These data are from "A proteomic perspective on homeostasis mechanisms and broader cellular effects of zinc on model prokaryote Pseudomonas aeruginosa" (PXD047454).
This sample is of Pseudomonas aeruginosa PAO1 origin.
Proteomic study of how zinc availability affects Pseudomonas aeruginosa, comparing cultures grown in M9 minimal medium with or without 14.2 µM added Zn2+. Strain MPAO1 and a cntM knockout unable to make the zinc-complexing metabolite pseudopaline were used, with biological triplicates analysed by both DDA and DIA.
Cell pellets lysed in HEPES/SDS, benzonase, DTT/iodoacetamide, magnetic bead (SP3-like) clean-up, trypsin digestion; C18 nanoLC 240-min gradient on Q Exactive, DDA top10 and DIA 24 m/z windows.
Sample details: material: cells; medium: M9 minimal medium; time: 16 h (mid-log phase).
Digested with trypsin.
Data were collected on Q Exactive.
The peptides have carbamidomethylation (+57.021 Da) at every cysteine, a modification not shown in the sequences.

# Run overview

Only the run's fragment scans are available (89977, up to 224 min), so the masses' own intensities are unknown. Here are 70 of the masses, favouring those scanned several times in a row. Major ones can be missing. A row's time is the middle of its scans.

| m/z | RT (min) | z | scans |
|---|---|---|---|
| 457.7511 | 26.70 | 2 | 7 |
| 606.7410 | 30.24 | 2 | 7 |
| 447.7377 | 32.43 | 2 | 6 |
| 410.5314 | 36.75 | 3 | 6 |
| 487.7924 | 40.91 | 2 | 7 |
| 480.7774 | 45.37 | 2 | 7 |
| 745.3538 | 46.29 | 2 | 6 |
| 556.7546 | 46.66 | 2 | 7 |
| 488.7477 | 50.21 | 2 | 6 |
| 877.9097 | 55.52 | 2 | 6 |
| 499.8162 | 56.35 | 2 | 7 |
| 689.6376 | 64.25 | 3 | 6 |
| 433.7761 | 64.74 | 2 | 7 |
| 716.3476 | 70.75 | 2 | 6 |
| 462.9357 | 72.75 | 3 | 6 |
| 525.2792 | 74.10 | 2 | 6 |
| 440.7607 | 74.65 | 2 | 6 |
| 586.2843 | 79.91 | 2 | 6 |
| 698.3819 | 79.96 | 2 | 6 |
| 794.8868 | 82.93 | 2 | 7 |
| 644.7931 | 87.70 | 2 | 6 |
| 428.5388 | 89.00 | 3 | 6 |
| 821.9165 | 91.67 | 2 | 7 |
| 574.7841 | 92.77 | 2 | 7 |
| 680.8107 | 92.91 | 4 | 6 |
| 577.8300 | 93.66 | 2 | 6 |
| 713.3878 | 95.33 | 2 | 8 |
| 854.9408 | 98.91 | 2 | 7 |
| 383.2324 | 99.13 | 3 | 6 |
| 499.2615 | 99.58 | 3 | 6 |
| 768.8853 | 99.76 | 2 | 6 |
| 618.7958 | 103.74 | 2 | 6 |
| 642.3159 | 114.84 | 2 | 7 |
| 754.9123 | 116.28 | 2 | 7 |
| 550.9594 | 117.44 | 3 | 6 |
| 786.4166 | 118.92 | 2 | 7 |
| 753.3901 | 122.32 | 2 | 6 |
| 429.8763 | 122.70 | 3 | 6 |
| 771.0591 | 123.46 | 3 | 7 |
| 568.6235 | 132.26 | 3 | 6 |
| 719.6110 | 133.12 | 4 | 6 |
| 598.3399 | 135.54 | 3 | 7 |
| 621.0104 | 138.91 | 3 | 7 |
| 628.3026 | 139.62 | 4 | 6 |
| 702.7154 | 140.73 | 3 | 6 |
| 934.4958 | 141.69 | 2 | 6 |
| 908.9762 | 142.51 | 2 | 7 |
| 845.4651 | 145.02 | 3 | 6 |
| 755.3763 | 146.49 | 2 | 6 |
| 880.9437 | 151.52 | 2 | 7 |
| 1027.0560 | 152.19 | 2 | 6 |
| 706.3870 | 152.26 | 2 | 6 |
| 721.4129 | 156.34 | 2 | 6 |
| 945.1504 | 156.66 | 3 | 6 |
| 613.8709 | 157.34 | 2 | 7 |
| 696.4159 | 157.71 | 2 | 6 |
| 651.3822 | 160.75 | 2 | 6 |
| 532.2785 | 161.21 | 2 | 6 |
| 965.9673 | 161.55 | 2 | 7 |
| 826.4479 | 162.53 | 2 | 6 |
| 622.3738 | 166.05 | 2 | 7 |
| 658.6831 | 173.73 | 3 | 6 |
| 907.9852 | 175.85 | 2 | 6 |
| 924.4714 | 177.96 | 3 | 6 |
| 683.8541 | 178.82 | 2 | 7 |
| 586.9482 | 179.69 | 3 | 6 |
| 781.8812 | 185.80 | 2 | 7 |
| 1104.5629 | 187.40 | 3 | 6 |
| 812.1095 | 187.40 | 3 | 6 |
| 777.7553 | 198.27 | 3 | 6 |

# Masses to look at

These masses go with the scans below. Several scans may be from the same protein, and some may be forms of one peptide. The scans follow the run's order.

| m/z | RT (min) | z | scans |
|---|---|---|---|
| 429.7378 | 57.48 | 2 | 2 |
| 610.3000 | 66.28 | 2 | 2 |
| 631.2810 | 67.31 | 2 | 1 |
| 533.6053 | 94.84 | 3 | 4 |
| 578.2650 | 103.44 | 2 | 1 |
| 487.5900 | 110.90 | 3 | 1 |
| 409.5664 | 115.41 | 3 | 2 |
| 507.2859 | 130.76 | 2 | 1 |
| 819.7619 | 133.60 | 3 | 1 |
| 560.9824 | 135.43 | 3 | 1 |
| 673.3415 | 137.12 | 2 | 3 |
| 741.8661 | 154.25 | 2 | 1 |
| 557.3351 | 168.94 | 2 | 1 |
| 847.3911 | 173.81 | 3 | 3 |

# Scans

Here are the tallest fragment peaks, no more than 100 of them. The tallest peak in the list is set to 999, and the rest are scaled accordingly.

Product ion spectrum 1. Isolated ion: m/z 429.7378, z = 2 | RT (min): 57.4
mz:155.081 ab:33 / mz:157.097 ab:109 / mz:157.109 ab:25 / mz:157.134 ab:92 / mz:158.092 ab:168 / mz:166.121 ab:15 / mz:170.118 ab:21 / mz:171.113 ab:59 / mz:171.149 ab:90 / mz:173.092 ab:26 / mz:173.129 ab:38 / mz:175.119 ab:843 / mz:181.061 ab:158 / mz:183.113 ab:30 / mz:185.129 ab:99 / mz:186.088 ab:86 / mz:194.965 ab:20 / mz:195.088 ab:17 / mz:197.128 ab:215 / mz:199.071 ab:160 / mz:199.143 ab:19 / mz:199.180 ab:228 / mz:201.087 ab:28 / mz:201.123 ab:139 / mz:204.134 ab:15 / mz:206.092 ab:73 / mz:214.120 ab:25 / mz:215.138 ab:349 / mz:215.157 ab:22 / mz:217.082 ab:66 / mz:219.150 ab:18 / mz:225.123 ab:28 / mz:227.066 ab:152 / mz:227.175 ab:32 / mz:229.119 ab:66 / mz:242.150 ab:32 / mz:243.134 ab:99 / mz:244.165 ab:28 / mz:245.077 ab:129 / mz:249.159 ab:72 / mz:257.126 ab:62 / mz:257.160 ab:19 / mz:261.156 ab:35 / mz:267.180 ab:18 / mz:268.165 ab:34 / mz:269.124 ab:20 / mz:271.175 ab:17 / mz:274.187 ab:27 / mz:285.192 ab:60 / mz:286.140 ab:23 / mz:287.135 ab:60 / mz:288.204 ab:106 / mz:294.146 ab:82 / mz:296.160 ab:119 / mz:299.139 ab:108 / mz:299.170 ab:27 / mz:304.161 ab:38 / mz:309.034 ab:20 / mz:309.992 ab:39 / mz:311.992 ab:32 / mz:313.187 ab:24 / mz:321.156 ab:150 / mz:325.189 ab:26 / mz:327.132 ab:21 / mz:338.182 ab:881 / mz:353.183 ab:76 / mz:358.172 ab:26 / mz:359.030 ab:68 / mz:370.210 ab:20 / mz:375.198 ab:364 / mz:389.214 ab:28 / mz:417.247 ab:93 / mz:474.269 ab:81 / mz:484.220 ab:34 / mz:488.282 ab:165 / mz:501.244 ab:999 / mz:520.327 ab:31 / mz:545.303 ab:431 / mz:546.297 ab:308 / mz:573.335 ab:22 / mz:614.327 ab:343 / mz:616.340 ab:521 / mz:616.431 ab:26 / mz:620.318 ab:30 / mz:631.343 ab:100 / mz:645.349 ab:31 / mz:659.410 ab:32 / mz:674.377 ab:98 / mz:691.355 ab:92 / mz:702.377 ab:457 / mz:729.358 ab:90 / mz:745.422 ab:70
Peak identities: 175.119 y1 | 304.161 y2 | 375.198 y3 | 488.282 y4 | 545.303 y5 | 616.340 y6 | 243.134 b2 | 157.109 y1-H2O | 158.092 y1-NH3 | 287.135 y2-NH3 | 358.172 y3-NH3 | 225.123 b2-H2O | 296.160 b3-H2O | 353.183 b4-H2O | 215.138 a2 | 242.150 internal-LAG | 313.187 internal-AGLA
Candidate: ELAGLAER
Match confidence: high
Source protein: FimX (fimX, Q9HUK6)

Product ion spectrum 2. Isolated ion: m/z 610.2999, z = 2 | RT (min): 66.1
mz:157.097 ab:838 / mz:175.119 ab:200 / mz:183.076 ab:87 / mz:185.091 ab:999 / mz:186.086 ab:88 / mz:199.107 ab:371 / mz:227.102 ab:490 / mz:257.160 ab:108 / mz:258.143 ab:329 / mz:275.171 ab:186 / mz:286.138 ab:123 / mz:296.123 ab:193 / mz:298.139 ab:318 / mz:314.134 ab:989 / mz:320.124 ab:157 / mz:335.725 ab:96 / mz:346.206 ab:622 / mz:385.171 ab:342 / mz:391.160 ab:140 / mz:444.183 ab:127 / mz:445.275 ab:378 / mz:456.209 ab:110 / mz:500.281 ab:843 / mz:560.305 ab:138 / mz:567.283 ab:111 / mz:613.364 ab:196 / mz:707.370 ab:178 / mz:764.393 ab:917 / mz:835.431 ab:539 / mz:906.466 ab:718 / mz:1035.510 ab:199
Peak identities: 275.171 y2 | 346.206 y3 | 445.275 y4 | 560.305 y5 | 707.370 y6 | 764.393 y7 | 835.431 y8 | 906.466 y9 | 1035.510 y10 | 185.091 b2 | 314.134 b3 | 385.171 b4 | 456.209 b5 | 257.160 y2-H2O | 258.143 y2-NH3 | 296.123 b3-H2O | 157.097 a2 | 286.138 a3 | 199.107 internal-PE-CO | 227.102 internal-PE | 298.139 internal-PEA | 320.124 internal-GFD | 391.160 internal-AGFD
Candidate: SPEAAGFDVAQK
Match confidence: very high
Source protein: oligopeptidase A (prlC, Q9I765)

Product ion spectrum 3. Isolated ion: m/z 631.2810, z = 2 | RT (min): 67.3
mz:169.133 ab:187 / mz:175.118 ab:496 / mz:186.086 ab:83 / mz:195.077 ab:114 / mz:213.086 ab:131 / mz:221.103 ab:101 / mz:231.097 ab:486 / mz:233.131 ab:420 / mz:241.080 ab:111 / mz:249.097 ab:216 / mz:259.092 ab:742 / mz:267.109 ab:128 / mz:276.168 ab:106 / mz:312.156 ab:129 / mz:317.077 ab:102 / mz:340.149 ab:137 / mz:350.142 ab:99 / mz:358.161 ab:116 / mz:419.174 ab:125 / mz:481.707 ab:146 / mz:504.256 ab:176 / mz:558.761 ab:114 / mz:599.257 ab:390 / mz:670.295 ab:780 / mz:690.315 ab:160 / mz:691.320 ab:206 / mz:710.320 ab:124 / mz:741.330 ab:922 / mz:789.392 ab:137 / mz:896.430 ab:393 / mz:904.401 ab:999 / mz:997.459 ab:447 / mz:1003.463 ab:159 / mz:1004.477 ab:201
Peak identities: 175.118 y1 | 276.168 y2 | 599.257 y4 | 670.295 y5 | 741.330 y6 | 904.401 y7 | 1003.463 y8 | 259.092 b2 | 358.161 b3 | 419.174 y3-NH3 | 241.080 b2-H2O | 340.149 b3-H2O | 231.097 a2
Candidate: EEVYAAYCTR
Match confidence: very high
Source protein: oligopeptidase A (prlC, Q9I765)

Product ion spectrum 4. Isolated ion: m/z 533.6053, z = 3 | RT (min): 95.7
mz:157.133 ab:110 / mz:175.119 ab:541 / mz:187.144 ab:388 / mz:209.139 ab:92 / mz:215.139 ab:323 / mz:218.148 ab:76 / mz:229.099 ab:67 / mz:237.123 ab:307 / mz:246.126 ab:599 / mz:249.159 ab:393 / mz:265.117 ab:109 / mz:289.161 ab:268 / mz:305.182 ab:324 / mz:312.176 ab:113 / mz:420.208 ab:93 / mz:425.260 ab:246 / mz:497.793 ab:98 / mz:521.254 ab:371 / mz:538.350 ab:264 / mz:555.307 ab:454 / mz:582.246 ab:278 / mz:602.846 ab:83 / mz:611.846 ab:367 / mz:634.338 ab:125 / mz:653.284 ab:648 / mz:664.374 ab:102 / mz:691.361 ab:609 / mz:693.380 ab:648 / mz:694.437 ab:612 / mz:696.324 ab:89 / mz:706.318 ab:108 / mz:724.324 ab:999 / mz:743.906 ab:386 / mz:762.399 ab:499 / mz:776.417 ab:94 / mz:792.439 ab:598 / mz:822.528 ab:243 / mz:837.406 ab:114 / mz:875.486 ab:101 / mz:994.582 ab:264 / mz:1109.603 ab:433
Peak identities: 218.148 y2 | 305.182 y3 | 420.208 y4 | 521.254 y5 | 634.338 y6 | 691.361 y7 | 762.399 y8 | 875.486 y9 | 582.246 b5 | 653.284 b6 | 724.324 b7 | 837.406 b8 | 706.318 b7-H2O | 209.139 a2 | 696.324 a7
Candidate: HVTDEAALAGLTDSAK
Match confidence: very high
Source protein: oligopeptidase A (prlC, Q9I765)
Further peaks fit a co-eluting peptide: ITYIDGDKGVLLHR, 3+, precursor 533.97. Ions: 175.119 y1 | 215.139 b2 | 312.176 y2 | 425.260 y3 | 694.437 y6 | 822.528 y7 | 994.582 y9 | 1109.603 y10

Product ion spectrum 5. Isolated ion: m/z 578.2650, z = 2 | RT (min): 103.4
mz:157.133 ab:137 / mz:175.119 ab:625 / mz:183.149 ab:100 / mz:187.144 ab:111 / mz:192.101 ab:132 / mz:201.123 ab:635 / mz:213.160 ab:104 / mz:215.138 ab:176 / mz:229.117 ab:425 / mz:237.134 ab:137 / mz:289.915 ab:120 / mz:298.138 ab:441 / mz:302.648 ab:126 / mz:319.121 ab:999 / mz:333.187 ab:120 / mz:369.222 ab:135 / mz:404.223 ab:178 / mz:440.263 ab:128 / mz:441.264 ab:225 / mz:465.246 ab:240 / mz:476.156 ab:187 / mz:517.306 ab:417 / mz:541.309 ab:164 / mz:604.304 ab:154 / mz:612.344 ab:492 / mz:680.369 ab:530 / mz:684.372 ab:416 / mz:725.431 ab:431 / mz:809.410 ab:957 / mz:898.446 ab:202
Peak identities: 175.119 y1 | 333.187 y3 | 404.223 y4 | 517.306 y5 | 680.369 y6 | 809.410 y7 | 476.156 b3 | 319.121 a2
Candidate: CWEYLAGTR
Match confidence: very high
Source protein: Probable sodium:alanine symporter (PA2533, Q9I0V1)

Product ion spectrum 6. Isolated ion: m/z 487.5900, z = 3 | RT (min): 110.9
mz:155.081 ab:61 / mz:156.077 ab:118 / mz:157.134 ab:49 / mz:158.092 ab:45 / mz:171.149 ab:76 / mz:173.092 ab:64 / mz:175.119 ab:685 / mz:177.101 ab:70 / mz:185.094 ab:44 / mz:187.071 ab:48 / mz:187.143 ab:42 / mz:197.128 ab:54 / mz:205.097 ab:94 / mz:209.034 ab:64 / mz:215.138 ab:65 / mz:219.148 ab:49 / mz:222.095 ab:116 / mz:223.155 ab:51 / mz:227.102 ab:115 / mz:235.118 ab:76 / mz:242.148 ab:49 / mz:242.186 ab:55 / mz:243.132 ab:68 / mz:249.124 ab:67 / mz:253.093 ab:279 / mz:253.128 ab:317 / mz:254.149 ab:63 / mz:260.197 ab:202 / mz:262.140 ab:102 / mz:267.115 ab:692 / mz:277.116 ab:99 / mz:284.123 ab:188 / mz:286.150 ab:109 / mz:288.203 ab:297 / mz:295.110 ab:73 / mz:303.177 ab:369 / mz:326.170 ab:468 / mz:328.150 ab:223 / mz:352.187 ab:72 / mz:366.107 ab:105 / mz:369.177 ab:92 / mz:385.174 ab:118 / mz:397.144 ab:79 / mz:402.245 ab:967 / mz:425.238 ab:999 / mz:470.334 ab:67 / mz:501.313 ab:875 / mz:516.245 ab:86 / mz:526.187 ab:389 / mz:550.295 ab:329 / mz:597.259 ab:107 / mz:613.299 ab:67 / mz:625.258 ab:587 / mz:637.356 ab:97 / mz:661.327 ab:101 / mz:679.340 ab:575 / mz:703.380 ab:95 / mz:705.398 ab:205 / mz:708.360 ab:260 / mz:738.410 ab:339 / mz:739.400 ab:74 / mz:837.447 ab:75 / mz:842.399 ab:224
Peak identities: nothing assigned
Candidate: unknown

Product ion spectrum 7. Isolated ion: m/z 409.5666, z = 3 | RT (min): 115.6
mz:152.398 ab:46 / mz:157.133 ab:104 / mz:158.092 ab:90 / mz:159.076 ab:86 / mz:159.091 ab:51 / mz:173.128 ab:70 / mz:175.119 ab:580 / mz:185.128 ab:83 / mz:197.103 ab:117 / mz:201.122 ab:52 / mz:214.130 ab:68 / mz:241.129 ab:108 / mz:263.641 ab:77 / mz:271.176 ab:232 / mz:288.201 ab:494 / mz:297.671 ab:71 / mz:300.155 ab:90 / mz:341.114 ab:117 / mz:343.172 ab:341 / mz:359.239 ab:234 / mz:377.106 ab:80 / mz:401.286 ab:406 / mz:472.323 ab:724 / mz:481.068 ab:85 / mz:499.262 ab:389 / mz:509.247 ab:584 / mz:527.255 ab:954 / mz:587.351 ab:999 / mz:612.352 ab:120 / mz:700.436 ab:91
Peak identities: 175.119 y1 | 288.201 y2 | 401.286 y3 | 472.323 y4 | 587.351 y5 | 700.436 y6 | 214.130 b2 | 343.172 b3 | 527.255 b5 | 158.092 y1-NH3 | 271.176 y2-NH3 | 197.103 b2-NH3 | 509.247 b5-H2O | 499.262 a5 | 157.133 internal-AL-CO | 173.128 internal-SI-CO | 185.128 internal-AL | 201.122 internal-SI | 300.155 internal-IDA
Candidate: GREPSIDALLR
Match confidence: very high
Source protein: oligopeptidase A (prlC, Q9I765)

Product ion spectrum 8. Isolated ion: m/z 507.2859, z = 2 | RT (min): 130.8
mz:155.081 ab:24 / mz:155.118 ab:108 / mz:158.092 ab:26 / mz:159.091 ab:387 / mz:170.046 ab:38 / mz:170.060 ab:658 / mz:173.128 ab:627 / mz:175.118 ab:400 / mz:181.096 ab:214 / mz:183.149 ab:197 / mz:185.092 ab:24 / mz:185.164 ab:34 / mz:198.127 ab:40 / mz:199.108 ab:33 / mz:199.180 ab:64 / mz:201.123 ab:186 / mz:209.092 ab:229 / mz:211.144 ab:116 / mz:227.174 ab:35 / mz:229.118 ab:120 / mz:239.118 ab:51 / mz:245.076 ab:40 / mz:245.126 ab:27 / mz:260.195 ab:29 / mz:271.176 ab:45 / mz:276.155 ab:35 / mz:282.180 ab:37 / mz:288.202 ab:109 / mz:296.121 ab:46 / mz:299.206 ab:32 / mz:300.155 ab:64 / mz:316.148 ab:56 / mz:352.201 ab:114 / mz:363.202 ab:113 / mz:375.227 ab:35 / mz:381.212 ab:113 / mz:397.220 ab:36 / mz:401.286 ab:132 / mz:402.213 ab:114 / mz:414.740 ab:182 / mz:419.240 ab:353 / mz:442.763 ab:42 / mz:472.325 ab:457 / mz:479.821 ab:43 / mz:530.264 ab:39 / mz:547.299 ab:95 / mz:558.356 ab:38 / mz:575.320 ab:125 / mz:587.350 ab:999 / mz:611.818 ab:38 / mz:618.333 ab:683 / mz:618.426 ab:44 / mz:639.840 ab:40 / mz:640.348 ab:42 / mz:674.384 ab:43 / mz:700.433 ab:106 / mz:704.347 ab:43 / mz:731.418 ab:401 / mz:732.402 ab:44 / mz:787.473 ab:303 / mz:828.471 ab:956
Compared with scan 7, the neutral mass is about 213.12 Da lighter. Shared peaks include scan 7's y1, y2, y3, y4, y5 and y6.
Peak identities: 175.118 y1 | 288.202 y2 | 401.286 y3 | 472.325 y4 | 587.350 y5 | 700.433 y6 | 787.473 y7 | 442.763 y8^2 | 158.092 y1-NH3 | 271.176 y2-NH3 | 209.092 b2-H2O | 296.121 b3-H2O | 199.108 a2 | 300.155 internal-IDA | 316.148 internal-SID
Candidate: EPSIDALLR
Match confidence: very high
Source protein: oligopeptidase A (prlC, Q9I765)

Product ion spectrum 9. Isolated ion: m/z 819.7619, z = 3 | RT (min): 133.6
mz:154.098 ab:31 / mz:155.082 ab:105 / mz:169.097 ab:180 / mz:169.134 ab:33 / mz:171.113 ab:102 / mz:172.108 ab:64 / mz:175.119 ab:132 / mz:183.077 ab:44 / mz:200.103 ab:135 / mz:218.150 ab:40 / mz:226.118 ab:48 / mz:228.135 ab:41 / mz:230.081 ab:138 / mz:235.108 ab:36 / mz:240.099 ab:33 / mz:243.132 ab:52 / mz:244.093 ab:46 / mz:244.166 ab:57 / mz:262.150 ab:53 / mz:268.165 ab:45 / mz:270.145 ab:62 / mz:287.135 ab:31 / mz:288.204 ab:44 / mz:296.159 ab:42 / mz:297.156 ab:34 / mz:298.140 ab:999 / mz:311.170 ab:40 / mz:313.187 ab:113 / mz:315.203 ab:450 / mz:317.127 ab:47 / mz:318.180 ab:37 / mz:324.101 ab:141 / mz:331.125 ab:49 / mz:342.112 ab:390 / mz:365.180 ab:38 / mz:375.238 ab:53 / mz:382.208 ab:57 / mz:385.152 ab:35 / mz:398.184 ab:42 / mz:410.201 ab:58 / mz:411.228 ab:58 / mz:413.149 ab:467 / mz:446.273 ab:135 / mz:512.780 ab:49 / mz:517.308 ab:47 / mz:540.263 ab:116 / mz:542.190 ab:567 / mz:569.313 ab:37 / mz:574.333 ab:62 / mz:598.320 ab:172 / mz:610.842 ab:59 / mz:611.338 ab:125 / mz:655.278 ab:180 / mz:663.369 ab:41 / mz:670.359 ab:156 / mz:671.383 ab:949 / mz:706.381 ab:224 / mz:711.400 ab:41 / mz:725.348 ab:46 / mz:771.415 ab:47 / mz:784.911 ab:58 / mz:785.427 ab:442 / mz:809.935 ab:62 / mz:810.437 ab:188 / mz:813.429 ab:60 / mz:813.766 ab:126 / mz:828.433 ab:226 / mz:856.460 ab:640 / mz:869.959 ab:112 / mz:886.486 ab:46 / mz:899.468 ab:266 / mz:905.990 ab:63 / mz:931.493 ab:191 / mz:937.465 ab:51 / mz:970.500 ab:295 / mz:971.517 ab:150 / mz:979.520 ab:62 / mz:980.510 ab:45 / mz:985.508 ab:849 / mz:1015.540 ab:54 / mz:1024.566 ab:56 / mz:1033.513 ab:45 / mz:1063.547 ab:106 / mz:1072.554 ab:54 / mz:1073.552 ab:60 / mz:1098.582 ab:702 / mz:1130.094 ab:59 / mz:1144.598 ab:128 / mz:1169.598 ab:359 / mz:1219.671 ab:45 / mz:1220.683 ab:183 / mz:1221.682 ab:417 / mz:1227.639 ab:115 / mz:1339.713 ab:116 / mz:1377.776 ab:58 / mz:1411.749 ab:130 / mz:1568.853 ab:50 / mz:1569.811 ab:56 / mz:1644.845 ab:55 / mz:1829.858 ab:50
Peak identities: 175.119 y1 | 569.313 y5 | 670.359 y6 | 771.415 y7 | 828.433 y8 | 899.468 y9 | 970.500 y10 | 1098.582 y11 | 1169.598 y12 | 1339.713 y14 | 784.911 y17^2 | 869.959 y19^2 | 171.113 b2 | 318.180 b3 | 810.437 y8-H2O | 813.766 p-H2O^3 | 200.103 internal-AAG | 228.135 internal-GLG | 287.135 internal-GTAG | 313.187 internal-IAQ | 331.125 internal-SNE
Candidate: GIFSNEAGLGTAGIAQAAGTTHSAVR
Match confidence: high
Source protein: Probable sodium:alanine symporter (PA2533, Q9I0V1)

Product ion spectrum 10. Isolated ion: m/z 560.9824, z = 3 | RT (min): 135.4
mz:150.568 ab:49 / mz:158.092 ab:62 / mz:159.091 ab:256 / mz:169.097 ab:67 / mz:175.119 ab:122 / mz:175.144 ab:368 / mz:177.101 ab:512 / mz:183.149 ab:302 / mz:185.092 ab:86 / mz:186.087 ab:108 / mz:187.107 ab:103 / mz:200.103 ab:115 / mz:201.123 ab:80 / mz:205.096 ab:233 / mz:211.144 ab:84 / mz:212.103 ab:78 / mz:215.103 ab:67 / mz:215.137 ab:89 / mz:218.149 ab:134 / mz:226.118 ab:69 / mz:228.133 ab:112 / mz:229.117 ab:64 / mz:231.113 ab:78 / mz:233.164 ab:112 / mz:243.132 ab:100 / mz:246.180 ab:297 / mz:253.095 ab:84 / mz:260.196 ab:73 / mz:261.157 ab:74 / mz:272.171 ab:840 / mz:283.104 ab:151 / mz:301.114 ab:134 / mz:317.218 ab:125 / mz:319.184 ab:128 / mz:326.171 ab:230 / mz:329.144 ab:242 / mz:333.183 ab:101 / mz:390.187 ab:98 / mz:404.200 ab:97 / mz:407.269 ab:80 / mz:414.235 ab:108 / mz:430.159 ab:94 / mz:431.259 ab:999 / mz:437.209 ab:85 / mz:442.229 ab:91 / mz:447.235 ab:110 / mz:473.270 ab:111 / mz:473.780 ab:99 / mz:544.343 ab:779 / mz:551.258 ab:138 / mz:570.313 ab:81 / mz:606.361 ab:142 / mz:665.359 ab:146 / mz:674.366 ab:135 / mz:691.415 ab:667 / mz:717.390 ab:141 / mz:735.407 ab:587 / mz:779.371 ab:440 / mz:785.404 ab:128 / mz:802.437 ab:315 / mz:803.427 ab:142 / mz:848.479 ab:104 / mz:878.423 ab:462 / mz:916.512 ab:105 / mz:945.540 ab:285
Peak identities: 260.196 y2 | 407.269 y3 | 606.361 y5 | 735.407 y6 | 848.479 y7 | 945.540 y8 | 473.270 y8^2 | 169.097 b2 | 473.780 b9^2 | 717.390 y6-H2O
Candidate: APNKPLDPLEAQFLK
Match confidence: high
Source protein: Phosphate-binding protein PstS (pstS, G3XDA8)

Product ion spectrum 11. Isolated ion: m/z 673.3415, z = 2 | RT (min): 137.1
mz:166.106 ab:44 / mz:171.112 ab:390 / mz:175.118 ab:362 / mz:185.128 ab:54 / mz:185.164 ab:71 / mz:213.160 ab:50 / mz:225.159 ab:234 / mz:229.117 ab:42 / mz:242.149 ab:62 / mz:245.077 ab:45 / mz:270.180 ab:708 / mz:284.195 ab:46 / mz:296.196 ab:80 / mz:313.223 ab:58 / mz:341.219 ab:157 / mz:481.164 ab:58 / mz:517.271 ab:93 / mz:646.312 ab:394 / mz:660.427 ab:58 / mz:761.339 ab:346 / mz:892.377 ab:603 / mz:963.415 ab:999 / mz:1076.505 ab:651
Peak identities: 175.118 y1 | 517.271 y4 | 646.312 y5 | 761.339 y6 | 892.377 y7 | 963.415 y8 | 1076.505 y9 | 171.112 b2 | 270.180 b3 | 185.128 internal-LA | 185.164 internal-LV-CO | 213.160 internal-LV | 245.077 internal-DE | 284.195 internal-VLA
Candidate: GLVLAMDELNDR
Match confidence: very high
Source protein: oligopeptidase A (prlC, Q9I765)

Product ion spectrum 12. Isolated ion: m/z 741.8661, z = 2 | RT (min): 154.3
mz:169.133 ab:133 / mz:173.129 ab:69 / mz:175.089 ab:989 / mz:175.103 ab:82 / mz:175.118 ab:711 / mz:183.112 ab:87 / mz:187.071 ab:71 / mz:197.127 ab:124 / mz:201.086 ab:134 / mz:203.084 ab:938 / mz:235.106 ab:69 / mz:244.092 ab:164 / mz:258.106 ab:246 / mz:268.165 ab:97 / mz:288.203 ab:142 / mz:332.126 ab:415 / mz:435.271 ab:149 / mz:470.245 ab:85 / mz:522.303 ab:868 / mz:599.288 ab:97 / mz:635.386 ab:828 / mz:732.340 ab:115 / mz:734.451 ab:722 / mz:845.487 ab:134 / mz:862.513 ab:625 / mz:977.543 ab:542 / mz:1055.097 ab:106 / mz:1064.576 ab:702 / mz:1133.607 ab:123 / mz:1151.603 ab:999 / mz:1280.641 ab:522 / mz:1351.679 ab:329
Peak identities: 175.118 y1 | 288.203 y2 | 435.271 y3 | 522.303 y4 | 635.386 y5 | 734.451 y6 | 862.513 y7 | 977.543 y8 | 1064.576 y9 | 1151.603 y10 | 1280.641 y11 | 1351.679 y12 | 203.084 b2 | 332.126 b3 | 845.487 y7-NH3 | 175.089 a2 | 201.086 internal-AE | 235.106 internal-SF | 244.092 internal-DQ
Candidate: MAESSDQVLSFLR
Match confidence: very high
Source protein: oligopeptidase A (prlC, Q9I765)

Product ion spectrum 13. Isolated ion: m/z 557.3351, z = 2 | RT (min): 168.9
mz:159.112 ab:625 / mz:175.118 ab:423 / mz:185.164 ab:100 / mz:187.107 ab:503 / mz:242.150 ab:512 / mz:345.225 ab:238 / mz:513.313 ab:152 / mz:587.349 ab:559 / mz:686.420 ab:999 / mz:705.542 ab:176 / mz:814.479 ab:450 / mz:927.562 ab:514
Peak identities: 175.118 y1 | 345.225 y3 | 587.349 y5 | 686.420 y6 | 814.479 y7 | 927.562 y8 | 187.107 b2 | 159.112 a2 | 242.150 internal-LQ
Candidate: SVLQVLEGIR
Match confidence: very high
Source protein: oligopeptidase A (prlC, Q9I765)

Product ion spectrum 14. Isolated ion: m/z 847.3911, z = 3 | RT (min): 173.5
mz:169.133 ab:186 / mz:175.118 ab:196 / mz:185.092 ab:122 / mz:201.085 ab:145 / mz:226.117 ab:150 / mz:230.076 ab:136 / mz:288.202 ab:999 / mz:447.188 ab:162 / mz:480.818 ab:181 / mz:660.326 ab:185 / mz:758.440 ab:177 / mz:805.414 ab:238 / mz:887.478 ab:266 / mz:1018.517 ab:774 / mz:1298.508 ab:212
Peak identities: 175.118 y1 | 288.202 y2 | 758.440 y6 | 887.478 y7 | 1018.517 y8 | 230.076 internal-ND
Candidate: ASDQGPNAGQNDNGPVMEEILDLR
Match confidence: low
Source protein: oligopeptidase A (prlC, Q9I765), if the peptide is right

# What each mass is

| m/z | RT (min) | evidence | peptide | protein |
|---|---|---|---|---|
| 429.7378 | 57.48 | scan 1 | ELAGLAER | fimX |
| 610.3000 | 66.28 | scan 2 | SPEAAGFDVAQK | prlC |
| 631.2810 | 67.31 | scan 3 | EEVYAAYCTR | prlC |
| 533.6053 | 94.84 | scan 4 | HVTDEAALAGLTDSAK | prlC |
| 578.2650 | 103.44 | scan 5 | CWEYLAGTR | Probable sodium:alanine symporter (Q9I0V1) |
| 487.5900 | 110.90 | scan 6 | unassigned | - |
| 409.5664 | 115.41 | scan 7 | GREPSIDALLR | prlC |
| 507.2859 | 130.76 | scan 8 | EPSIDALLR | prlC |
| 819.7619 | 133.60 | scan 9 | GIFSNEAGLGTAGIAQAAGTTHSAVR | Probable sodium:alanine symporter (Q9I0V1) |
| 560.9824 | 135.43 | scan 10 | APNKPLDPLEAQFLK | pstS |
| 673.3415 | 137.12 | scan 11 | GLVLAMDELNDR | prlC |
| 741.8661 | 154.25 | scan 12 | MAESSDQVLSFLR | prlC |
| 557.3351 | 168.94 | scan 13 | SVLQVLEGIR | prlC |
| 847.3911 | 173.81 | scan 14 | ASDQGPNAGQNDNGPVMEEILDLR (uncertain) | prlC, if the peptide is right |

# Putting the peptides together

- Scans 2, 3, 4, 7, 8, 11, 12 and 13: 8 peptides of oligopeptidase A (prlC, Q9I765). These scans cover residues 53-64, 118-129, 182-197, 235-244, 289-301, 570-579 and 662-672 of its 681 residues. Scan 14 may belong here too.
- Scans 5 and 9: 2 peptides of Probable sodium:alanine symporter (PA2533, Q9I0V1). These scans cover residues 275-300 and 378-386 of its 449 residues.